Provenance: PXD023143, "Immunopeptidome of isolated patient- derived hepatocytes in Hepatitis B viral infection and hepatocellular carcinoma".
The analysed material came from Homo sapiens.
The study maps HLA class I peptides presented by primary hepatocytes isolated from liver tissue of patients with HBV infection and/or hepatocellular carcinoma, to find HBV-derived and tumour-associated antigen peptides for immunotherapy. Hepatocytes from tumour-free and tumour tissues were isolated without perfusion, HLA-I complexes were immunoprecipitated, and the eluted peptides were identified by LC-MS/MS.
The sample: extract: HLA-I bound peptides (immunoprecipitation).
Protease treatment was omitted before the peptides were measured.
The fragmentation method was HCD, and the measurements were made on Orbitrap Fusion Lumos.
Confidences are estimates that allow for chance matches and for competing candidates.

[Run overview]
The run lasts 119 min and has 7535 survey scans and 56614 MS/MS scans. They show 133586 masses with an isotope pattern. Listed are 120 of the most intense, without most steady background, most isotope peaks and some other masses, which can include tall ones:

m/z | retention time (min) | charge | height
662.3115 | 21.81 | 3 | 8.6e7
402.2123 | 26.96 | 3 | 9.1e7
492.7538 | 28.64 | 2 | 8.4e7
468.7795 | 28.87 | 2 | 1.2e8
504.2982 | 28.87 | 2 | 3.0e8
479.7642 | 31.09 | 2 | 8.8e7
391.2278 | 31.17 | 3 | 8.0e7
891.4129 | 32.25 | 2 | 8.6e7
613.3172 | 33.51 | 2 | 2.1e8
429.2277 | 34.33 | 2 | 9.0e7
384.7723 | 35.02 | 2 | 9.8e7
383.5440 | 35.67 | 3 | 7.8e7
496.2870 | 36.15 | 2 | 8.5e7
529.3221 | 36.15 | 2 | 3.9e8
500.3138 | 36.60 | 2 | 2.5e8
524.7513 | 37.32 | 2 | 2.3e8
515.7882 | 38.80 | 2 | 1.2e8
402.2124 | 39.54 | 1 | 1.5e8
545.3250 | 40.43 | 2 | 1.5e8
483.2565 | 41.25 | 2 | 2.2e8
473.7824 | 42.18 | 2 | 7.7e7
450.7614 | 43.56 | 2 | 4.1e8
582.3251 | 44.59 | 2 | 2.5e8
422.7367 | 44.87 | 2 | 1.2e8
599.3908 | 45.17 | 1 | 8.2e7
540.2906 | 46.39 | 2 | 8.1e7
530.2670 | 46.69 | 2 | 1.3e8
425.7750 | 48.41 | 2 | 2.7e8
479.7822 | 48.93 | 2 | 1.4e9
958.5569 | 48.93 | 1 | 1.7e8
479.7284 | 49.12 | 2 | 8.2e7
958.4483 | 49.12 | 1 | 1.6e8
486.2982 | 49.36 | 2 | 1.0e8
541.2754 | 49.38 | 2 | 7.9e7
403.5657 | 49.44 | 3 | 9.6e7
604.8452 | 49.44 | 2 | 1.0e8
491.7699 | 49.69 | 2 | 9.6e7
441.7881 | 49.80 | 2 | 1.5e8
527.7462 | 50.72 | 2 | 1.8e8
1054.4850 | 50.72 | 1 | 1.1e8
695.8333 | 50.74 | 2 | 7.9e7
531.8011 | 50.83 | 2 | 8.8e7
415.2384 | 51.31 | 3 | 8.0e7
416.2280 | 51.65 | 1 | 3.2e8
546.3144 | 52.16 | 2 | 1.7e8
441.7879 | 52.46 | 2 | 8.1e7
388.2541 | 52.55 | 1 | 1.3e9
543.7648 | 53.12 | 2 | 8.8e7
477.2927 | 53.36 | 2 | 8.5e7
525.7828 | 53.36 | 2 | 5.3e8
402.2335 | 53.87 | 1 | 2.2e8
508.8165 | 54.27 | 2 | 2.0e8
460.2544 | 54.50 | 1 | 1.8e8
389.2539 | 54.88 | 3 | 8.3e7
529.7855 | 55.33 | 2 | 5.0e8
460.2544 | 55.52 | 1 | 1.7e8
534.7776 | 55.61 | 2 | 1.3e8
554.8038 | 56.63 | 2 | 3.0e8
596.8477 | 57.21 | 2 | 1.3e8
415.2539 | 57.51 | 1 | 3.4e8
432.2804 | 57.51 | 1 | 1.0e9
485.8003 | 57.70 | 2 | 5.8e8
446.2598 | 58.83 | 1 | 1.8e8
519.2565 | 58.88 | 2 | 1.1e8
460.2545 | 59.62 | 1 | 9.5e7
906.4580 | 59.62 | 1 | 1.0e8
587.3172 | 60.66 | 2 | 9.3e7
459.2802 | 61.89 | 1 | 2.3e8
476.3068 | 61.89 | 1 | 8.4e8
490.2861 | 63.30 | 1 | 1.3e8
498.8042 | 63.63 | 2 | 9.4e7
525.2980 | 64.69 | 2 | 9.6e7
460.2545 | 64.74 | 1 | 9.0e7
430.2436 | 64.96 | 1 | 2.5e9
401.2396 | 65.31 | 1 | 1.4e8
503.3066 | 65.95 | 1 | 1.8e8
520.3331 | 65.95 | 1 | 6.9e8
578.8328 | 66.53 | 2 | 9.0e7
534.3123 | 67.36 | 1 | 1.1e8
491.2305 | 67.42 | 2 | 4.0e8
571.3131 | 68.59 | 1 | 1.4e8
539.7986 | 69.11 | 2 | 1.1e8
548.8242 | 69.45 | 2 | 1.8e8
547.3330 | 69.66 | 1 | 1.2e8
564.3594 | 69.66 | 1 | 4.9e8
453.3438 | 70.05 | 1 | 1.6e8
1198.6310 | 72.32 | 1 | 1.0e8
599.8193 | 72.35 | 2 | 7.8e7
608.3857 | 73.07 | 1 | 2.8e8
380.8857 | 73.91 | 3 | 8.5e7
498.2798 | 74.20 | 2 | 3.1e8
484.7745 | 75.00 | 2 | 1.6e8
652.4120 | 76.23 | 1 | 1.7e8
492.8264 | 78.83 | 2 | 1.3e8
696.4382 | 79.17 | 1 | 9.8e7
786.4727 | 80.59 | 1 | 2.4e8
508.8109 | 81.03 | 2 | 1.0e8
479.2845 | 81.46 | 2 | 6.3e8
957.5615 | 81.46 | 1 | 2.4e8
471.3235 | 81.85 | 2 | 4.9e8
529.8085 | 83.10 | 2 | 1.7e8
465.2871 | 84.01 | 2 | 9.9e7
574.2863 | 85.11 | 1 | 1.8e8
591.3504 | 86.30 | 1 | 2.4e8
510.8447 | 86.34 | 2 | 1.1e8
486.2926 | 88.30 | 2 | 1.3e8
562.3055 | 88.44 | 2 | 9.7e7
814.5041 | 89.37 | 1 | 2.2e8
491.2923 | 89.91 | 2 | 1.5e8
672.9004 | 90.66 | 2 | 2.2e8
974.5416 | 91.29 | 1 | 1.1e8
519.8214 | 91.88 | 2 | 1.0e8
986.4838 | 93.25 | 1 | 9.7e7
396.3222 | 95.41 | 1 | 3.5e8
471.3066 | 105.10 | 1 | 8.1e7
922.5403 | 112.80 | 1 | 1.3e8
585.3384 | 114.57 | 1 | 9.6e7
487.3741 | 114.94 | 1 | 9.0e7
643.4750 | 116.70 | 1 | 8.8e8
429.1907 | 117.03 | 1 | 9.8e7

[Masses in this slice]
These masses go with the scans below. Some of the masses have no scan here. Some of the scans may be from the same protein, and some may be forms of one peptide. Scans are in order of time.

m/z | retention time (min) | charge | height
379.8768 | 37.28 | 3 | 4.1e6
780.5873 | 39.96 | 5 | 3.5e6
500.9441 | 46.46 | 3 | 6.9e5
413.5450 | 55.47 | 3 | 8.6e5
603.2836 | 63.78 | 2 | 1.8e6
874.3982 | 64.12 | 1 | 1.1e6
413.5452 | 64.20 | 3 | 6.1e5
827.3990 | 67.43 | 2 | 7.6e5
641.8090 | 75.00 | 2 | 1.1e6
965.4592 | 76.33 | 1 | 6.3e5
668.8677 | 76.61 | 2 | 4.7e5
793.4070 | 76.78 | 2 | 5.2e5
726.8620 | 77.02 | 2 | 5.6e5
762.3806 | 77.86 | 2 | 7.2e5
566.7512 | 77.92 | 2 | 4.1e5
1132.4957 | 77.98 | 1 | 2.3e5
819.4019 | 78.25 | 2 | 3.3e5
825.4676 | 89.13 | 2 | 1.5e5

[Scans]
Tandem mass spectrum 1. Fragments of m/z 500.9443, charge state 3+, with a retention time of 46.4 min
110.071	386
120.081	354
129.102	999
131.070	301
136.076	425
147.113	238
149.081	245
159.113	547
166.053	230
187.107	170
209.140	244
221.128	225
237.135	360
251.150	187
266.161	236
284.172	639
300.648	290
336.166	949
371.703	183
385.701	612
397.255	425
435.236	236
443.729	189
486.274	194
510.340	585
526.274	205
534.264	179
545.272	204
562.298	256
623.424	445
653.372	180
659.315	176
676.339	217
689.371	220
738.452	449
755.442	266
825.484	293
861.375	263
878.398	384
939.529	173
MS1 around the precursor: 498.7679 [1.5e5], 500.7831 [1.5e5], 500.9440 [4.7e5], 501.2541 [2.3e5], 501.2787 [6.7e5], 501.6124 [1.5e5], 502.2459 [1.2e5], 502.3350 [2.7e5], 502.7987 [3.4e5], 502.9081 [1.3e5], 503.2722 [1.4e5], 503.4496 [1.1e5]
Peak identities: 147.113 -> y1 | 284.172 -> y2 | 397.255 -> y3 | 510.340 -> y4 | 623.424 -> y5 | 738.452 -> y6 | 825.484 -> y7 | 939.529 -> y8 | 562.298 -> b5 | 676.339 -> b6 | 878.398 -> b8 | 129.102 -> y1-H2O | 266.161 -> y2-H2O | 545.272 -> b5-NH3 | 659.315 -> b6-NH3 | 861.375 -> b8-NH3 | 251.150 -> int(IH) | 110.071 -> imm H | 120.081 -> imm F
ID: KTFGQNSDLLIHK (confidence 0.99)

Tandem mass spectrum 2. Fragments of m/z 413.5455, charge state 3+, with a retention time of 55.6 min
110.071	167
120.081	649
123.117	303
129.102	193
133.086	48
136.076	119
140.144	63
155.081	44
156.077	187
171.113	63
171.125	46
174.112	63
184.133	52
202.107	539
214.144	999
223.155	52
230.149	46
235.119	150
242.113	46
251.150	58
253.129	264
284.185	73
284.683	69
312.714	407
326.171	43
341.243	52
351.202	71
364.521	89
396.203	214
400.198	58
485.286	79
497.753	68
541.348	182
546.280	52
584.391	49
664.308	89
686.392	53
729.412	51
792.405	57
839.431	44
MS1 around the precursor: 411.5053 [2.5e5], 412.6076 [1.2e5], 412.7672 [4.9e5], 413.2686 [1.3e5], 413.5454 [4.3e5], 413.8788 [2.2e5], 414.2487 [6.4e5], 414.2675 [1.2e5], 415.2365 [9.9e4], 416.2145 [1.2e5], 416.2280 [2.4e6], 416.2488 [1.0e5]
Peak identities: 156.077 -> y1 | 253.129 -> y2 | 400.198 -> y3 | 664.308 -> y5 | 792.405 -> y6 | 497.753 -> y8++ | 546.280 -> y9++ | 364.521 -> y9+++ | 839.431 -> b7 | 235.119 -> y2-H2O | 110.071 -> imm H | 120.081 -> imm F | 136.076 -> imm Y
ID: FPTTKTYFPH (confidence 0.99)

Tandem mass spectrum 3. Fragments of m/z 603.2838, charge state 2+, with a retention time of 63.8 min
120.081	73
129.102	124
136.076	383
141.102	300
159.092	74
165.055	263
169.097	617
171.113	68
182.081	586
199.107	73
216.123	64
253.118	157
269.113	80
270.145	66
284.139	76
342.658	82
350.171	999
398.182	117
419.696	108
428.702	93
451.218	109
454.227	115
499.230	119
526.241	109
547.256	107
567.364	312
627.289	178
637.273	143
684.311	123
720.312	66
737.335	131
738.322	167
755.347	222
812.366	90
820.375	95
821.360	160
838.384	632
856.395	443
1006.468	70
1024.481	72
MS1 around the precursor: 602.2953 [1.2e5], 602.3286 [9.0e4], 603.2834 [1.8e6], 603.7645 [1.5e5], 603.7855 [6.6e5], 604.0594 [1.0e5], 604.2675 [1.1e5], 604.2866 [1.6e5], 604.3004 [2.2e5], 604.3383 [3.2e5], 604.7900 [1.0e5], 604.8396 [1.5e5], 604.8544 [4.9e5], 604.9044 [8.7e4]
Peak identities: 182.081 -> y1 | 253.118 -> y2 | 350.171 -> y3 | 451.218 -> y4 | 199.107 -> b2 | 499.230 -> b4 | 627.289 -> b5 | 684.311 -> b6 | 755.347 -> b7 | 856.395 -> b8 | 1024.481 -> b10 | 737.335 -> b7-H2O | 738.322 -> b7-NH3 | 838.384 -> b8-H2O | 1006.468 -> b10-H2O | 171.113 -> a2 | 141.102 -> int(PA-CO) | 169.097 -> int(PA) | 270.145 -> int(ATP) | 284.139 -> int(PW) | 398.182 -> int(PWN) | 526.241 -> int(PWNQ) | 136.076 -> imm Y | 159.092 -> imm W
ID: TPWNQGATPAY (confidence 0.98)

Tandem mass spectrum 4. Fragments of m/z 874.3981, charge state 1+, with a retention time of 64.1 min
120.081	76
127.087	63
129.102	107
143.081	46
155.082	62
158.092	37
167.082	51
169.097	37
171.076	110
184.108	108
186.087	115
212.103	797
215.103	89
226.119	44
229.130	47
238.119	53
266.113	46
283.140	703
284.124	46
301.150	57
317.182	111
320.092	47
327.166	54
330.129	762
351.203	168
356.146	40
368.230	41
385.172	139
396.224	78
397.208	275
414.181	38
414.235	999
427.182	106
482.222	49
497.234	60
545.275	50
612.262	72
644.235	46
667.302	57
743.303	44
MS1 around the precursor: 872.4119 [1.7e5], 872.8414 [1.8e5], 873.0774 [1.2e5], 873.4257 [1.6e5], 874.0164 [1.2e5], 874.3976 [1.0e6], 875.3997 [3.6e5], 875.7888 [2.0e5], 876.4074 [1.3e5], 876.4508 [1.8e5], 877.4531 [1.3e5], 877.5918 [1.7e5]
Peak identities: 317.182 -> y3 | 414.235 -> y4 | 545.275 -> y5 | 215.103 -> b2 | 330.129 -> b3 | 743.303 -> b7 | 396.224 -> y4-H2O | 397.208 -> y4-NH3 | 283.140 -> int(PNA) | 414.181 -> int(MPNA)
ID: VDDMPNAL (confidence 0.99)

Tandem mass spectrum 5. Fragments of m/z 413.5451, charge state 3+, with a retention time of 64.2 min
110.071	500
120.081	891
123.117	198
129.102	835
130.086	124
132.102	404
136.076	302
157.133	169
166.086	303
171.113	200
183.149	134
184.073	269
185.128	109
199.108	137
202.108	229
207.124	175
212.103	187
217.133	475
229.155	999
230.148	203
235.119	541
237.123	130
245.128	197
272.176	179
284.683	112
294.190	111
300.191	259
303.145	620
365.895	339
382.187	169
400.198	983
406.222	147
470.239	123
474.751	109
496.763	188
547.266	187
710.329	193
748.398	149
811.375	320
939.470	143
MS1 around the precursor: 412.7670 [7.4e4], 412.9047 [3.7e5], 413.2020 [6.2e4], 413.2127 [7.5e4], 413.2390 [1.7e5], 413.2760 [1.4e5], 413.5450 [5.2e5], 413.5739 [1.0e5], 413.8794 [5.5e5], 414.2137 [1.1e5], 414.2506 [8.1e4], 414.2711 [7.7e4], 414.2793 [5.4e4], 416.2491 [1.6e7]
Peak identities: 166.086 -> y1 | 303.145 -> y2 | 400.198 -> y3 | 547.266 -> y4 | 710.329 -> y5 | 811.375 -> y6 | 939.470 -> y7 | 470.239 -> y7++ | 199.108 -> b2 | 382.187 -> y3-H2O | 171.113 -> a2 | 207.124 -> int(PH-CO) | 217.133 -> int(FP-CO) | 230.148 -> int(TK) | 235.119 -> int(PH) | 245.128 -> int(FP) | 110.071 -> imm H | 120.081 -> imm F | 136.076 -> imm Y
ID: PTTKTYFPHF (confidence 0.99)

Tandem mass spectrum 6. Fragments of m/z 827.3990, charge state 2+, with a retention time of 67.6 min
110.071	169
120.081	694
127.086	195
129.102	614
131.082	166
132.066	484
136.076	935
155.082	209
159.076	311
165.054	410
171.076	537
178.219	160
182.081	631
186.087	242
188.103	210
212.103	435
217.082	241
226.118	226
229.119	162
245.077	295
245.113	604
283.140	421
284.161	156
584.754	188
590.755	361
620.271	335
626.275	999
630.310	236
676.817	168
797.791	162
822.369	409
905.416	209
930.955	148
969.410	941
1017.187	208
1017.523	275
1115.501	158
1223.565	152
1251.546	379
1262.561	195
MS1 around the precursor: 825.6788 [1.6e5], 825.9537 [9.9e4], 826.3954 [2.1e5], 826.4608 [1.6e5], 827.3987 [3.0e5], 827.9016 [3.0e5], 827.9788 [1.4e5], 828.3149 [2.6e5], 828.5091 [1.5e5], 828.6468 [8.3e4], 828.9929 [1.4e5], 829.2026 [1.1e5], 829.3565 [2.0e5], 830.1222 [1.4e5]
Peak identities: 186.087 -> b2 | 822.369 -> b8 | 969.410 -> b9 | 590.755 -> b11++ | 1251.546 -> b12 | 626.275 -> b12++ | 676.817 -> y13-NH3++ | 905.416 -> b9-CH4SO | 283.140 -> int(PNA) | 110.071 -> imm H
ID: NAVAHVDDM[+15.9949]PNALSAL (confidence 0.90)

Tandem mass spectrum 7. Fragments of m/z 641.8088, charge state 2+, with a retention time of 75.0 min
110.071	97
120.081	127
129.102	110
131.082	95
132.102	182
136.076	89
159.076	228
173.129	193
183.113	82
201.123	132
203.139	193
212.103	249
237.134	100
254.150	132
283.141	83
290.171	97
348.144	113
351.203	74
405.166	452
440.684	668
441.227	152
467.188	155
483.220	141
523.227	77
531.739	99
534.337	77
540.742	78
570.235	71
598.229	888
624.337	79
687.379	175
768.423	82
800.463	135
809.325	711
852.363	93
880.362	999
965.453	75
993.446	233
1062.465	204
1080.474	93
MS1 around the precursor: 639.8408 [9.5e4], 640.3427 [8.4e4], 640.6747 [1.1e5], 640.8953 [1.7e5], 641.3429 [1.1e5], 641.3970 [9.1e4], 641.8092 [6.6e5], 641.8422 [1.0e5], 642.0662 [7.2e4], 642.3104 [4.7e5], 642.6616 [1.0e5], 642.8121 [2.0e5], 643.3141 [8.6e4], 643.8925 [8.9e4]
Against scan 6, this peptide measures about 371.18 Da lighter. Moved by the same mass, divided by the ion's charge: that scan's b9 to 598.229 (b5 here), b11++ to 405.166 (b7++ here), b12 to 880.362 (b8 here), b12++ to 440.684 (b8++ here).
Peak identities: 132.102 -> y1 | 203.139 -> y2 | 290.171 -> y3 | 237.134 -> b2 | 467.188 -> b4 | 598.229 -> b5 | 348.144 -> b6++ | 809.325 -> b7 | 405.166 -> b7++ | 880.362 -> b8 | 440.684 -> b8++ | 993.446 -> b9 | 1080.474 -> b10 | 540.742 -> b10++ | 1062.465 -> b10-H2O | 531.739 -> b10-H2O++ | 570.235 -> a5 | 852.363 -> a8 | 965.453 -> a9 | 131.082 -> int(SA-CO) | 159.076 -> int(SA) | 173.129 -> int(LS-CO) | 183.113 -> int(LS-H2O) | 201.123 -> int(LS) | 212.103 -> int(PN) | 283.141 -> int(PNA) | 110.071 -> imm H
ID: HVDDMPNALSAL (confidence 0.99)

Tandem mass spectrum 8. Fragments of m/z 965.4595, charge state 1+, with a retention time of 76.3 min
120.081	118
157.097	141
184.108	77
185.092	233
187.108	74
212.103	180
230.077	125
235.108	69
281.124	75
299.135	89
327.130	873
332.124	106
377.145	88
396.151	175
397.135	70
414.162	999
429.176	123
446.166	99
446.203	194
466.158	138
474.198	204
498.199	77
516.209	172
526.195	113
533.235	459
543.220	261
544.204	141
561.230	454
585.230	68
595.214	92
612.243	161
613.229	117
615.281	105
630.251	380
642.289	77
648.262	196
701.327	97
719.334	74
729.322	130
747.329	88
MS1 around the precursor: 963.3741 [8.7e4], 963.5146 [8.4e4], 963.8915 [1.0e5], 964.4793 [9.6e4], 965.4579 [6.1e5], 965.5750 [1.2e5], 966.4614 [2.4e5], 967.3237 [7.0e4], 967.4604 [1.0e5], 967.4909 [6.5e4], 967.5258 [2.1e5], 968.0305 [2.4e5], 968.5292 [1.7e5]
Peak identities: 185.092 -> b2 | 299.135 -> b3 | 414.162 -> b4 | 561.230 -> b5 | 648.262 -> b6 | 747.329 -> b7 | 396.151 -> b4-H2O | 397.135 -> b4-NH3 | 543.220 -> b5-H2O | 544.204 -> b5-NH3 | 630.251 -> b6-H2O | 729.322 -> b7-H2O | 157.097 -> a2 | 533.235 -> a5 | 719.334 -> a7 | 184.108 -> int(PN-CO) | 187.108 -> int(SV) | 212.103 -> int(PN) | 230.077 -> int(ND) | 235.108 -> int(FS) | 327.130 -> int(PND) | 377.145 -> int(NDF) | 474.198 -> int(PNDF) | 120.081 -> imm F
ID: SPNDFSVSL (confidence 0.99)

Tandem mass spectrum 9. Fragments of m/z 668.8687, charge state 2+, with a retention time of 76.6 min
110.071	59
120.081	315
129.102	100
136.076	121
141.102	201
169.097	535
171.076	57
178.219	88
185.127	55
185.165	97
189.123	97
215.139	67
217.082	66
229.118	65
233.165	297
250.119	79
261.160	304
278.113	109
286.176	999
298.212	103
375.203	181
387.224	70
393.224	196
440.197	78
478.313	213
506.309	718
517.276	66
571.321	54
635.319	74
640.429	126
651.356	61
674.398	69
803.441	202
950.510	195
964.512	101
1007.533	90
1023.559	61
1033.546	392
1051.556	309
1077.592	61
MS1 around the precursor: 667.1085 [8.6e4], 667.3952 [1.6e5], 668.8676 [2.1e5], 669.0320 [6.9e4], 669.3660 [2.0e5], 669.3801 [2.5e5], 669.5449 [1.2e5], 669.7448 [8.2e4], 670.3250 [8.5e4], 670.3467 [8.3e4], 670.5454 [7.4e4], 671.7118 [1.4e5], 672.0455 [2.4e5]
Peak identities: 189.123 -> y2 | 286.176 -> y3 | 387.224 -> y4 | 185.127 -> b2 | 393.224 -> b4 | 506.309 -> b5 | 674.398 -> b7 | 803.441 -> b8 | 950.510 -> b9 | 1051.556 -> b10 | 1033.546 -> b10-H2O | 517.276 -> b10-H2O++ | 478.313 -> a5 | 1023.559 -> a10 | 141.102 -> int(PA-CO) | 169.097 -> int(PA) | 110.071 -> imm H | 120.081 -> imm F
ID: LAAHLPAEFTPAV (confidence 0.99)

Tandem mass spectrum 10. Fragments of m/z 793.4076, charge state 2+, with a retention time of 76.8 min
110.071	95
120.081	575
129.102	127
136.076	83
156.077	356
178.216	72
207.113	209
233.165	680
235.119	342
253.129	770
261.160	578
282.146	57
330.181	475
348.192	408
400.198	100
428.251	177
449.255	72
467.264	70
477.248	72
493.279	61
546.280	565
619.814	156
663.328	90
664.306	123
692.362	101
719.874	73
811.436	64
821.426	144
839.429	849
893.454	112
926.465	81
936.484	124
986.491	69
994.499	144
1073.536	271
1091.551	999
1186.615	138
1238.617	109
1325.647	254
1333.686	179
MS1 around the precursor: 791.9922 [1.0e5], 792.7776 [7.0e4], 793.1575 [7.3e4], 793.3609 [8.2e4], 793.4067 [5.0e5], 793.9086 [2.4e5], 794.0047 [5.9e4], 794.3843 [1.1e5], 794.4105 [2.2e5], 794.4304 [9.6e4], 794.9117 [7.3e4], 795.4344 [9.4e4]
Relative to scan 2, the neutral mass is about 347.19 Da heavier. The peaks in common include that scan's y1, y2, y3, y5 and y9++. Moved by the same mass: scan 2's b7 to 1186.615 (b10 here).
Peak identities: 156.077 -> y1 | 253.129 -> y2 | 400.198 -> y3 | 664.306 -> y5 | 893.454 -> y7 | 994.499 -> y8 | 1091.551 -> y9 | 546.280 -> y9++ | 1238.617 -> y10 | 619.814 -> y10++ | 1325.647 -> y11 | 663.328 -> y11++ | 719.874 -> y12++ | 261.160 -> b2 | 348.192 -> b3 | 1186.615 -> b10 | 1333.686 -> b11 | 235.119 -> y2-H2O | 1073.536 -> y9-H2O | 330.181 -> b3-H2O | 477.248 -> b4-H2O | 233.165 -> a2 | 428.251 -> int(PTTK) | 692.362 -> int(PTTKTY) | 110.071 -> imm H | 120.081 -> imm F | 136.076 -> imm Y
ID: FLSFPTTKTYFPH (confidence 0.99)

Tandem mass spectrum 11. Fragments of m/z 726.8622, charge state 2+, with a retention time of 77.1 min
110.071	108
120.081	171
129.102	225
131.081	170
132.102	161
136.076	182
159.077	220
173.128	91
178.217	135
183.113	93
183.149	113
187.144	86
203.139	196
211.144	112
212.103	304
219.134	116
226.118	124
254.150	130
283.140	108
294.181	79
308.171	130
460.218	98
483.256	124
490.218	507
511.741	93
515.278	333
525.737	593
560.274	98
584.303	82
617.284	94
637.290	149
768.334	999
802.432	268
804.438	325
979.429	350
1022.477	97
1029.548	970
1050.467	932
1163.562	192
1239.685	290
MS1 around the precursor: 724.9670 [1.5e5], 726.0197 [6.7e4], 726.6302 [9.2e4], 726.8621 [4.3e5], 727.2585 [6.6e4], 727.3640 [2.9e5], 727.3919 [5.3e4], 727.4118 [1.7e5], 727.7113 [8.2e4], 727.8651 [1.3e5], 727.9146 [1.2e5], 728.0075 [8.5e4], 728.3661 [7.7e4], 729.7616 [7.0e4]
Compared with scan 7, this peptide measures about 170.11 Da heavier. Shared peaks include scan 7's y1 and y2. Moved by the same mass, divided by the ion's charge: that scan's b4 to 637.290 (b6 here), b5 to 768.334 (b7 here), b7 to 979.429 (b9 here), b7++ to 490.218 (b9++ here), b8 to 1050.467 (b10 here).
Peak identities: 132.102 -> y1 | 203.139 -> y2 | 308.171 -> b3 | 637.290 -> b6 | 768.334 -> b7 | 979.429 -> b9 | 490.218 -> b9++ | 1050.467 -> b10 | 525.737 -> b10++ | 617.284 -> b12-NH3++ | 1022.477 -> a10 | 131.081 -> int(SA-CO) | 159.077 -> int(SA) | 212.103 -> int(PN) | 283.140 -> int(PNA) | 483.256 -> int(PNALS) | 110.071 -> imm H
ID: VAHVDDMPNALSAL (confidence 0.99)

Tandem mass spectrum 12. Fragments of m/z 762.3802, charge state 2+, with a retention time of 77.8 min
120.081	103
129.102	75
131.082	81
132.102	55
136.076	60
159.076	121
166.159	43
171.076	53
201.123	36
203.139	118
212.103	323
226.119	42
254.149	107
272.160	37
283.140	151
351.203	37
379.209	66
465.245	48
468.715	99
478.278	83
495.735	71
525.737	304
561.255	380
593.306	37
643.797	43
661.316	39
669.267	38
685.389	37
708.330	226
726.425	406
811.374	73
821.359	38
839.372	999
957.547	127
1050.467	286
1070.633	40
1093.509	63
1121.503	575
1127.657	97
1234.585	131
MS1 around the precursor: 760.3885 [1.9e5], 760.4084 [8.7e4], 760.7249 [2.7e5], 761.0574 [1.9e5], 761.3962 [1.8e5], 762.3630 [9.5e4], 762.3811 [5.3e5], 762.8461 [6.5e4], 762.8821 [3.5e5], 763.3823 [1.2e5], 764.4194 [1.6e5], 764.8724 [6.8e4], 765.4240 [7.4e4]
Against scan 11, this peptide measures about 71.04 Da heavier. Shared peaks include that scan's y1 and y2. Shifted by that mass, divided by the ion's charge: that scan's b3 to 379.209 (b4 here), b6 to 708.330 (b7 here), b7 to 839.372 (b8 here), b9 to 1050.467 (b10 here), b9++ to 525.737 (b10++ here).
Peak identities: 132.102 -> y1 | 203.139 -> y2 | 685.389 -> y7 | 379.209 -> b4 | 478.278 -> b5 | 593.306 -> b6 | 708.330 -> b7 | 839.372 -> b8 | 468.715 -> b9++ | 1050.467 -> b10 | 525.737 -> b10++ | 1121.503 -> b11 | 561.255 -> b11++ | 1234.585 -> b12 | 661.316 -> b13++ | 272.160 -> y3-H2O | 821.359 -> b8-H2O | 811.374 -> a8 | 1093.509 -> a11 | 131.082 -> int(SA-CO) | 159.076 -> int(SA) | 201.123 -> int(LS) | 212.103 -> int(PN) | 283.140 -> int(PNA)
ID: AVAHVDDMPNALSAL (confidence 0.99)

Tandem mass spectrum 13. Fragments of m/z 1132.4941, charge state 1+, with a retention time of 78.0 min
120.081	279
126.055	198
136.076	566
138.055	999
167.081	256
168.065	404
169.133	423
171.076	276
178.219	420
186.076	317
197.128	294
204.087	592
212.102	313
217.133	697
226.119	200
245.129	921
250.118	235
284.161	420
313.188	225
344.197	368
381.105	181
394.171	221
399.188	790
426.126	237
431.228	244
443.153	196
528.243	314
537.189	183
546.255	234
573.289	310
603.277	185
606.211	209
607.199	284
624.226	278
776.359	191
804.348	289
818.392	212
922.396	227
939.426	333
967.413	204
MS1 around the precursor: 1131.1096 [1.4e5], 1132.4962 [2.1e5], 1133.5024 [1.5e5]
Peak identities: 245.129 -> b2 | 344.197 -> b3 | 431.228 -> b4 | 546.255 -> b5 | 603.277 -> b6 | 804.348 -> b8 | 967.413 -> b9 | 528.243 -> b5-H2O | 217.133 -> a2 | 776.359 -> a8 | 284.161 -> int(PVS) | 399.188 -> int(PVSD) | 120.081 -> imm F | 136.076 -> imm Y
ID: FPVSDGSNYF (confidence 0.99)

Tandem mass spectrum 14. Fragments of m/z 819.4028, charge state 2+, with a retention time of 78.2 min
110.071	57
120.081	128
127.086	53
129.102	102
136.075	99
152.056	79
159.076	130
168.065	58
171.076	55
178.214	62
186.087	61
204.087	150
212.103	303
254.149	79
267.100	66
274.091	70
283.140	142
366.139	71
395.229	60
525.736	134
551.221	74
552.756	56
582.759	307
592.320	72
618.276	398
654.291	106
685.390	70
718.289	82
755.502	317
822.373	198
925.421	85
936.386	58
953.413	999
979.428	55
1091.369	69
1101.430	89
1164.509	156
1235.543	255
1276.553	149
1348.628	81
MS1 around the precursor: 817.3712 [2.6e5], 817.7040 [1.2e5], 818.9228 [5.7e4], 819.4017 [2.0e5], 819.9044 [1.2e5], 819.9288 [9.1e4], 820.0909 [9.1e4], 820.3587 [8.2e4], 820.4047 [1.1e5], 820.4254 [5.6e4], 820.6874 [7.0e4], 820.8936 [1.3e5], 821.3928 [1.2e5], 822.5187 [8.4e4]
Against scan 6, the neutral mass is about 15.99 Da lighter. Shared peaks include that scan's b2 and b8. Moved by the same mass, divided by the ion's charge: scan 6's b9 to 953.413, b11++ to 582.759, b12 to 1235.543, b12++ to 618.276.
Peak identities: 685.390 -> y7 | 186.087 -> b2 | 592.320 -> b6 | 822.373 -> b8 | 953.413 -> b9 | 525.736 -> b10++ | 1164.509 -> b11 | 582.759 -> b11++ | 1235.543 -> b12 | 618.276 -> b12++ | 1348.628 -> b13 | 936.386 -> b9-NH3 | 925.421 -> a9 | 159.076 -> int(SA) | 212.103 -> int(PN) | 283.140 -> int(PNA) | 110.071 -> imm H
ID: NAVAHVDDMPNALSAL (confidence 0.99)

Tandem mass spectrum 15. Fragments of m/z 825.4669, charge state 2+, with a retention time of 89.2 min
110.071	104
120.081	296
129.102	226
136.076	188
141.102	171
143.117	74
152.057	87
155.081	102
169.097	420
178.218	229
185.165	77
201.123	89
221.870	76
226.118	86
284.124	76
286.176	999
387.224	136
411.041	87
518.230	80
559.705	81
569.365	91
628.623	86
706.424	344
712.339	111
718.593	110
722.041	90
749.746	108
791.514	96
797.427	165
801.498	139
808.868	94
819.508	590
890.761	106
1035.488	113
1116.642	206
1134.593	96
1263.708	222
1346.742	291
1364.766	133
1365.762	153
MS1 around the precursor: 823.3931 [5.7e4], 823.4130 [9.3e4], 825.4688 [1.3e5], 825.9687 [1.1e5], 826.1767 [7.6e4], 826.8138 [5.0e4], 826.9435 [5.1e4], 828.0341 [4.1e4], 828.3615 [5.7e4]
Against scan 9, this peptide measures about 313.20 Da heavier. Recurring here: that scan's y3 and y4. Moved by the same mass: that scan's b4 to 706.424 (b7 here), b5 to 819.508 (b8 here), b8 to 1116.642 (b11 here), b9 to 1263.708 (b12 here), b10 to 1364.766 (b13 here).
Peak identities: 286.176 -> y3 | 387.224 -> y4 | 569.365 -> b6 | 706.424 -> b7 | 819.508 -> b8 | 1116.642 -> b11 | 1263.708 -> b12 | 1364.766 -> b13 | 1134.593 -> y11-H2O | 801.498 -> b8-H2O | 1346.742 -> b13-H2O | 185.165 -> a2 | 791.514 -> a8 | 141.102 -> int(PA-CO) | 169.097 -> int(PA) | 201.123 -> int(VT) | 110.071 -> imm H | 120.081 -> imm F | 1365.762 -> b13 iso1
ID: LVTLAAHLPAEFTPAV (confidence 0.90)

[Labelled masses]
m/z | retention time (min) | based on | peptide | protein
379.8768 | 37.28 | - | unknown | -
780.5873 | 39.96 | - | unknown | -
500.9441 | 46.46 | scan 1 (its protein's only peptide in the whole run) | KTFGQNSDLLIHK | ZNF600 (or a close relative) (rests on one peptide)
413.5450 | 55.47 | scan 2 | FPTTKTYFPH | HBA1 (or a close relative)
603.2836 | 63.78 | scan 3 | TPWNQGATPAY | POLR2A
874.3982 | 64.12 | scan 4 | VDDMPNAL | HBA1 (or a close relative)
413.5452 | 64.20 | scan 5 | PTTKTYFPHF | HBA1 (or a close relative)
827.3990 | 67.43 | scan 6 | NAVAHVDDM[+15.9949]PNALSAL | HBA1 (or a close relative)
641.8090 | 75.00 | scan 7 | HVDDMPNALSAL | HBA1 (or a close relative)
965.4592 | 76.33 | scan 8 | SPNDFSVSL | NCK1
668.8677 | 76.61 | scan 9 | LAAHLPAEFTPAV | HBA1 (or a close relative)
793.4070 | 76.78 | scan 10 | FLSFPTTKTYFPH | HBA1 (or a close relative)
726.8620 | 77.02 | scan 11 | VAHVDDMPNALSAL | HBA1 (or a close relative)
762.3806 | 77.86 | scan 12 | AVAHVDDMPNALSAL | HBA1 (or a close relative)
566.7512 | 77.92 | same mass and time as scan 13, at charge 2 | FPVSDGSNYF | PIGT
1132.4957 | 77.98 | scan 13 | FPVSDGSNYF | PIGT
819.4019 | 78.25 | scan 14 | NAVAHVDDMPNALSAL | HBA1 (or a close relative)
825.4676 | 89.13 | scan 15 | LVTLAAHLPAEFTPAV | HBA1 (or a close relative)

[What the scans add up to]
- Scans 2, 4, 5, 6, 7, 9, 10, 11, 12, 14 and 15: 10 peptides of Hemoglobin subunit alpha (HBA1, P69905). These scans cover residues 34-47, 69-84 and 107-122 of its 142 residues.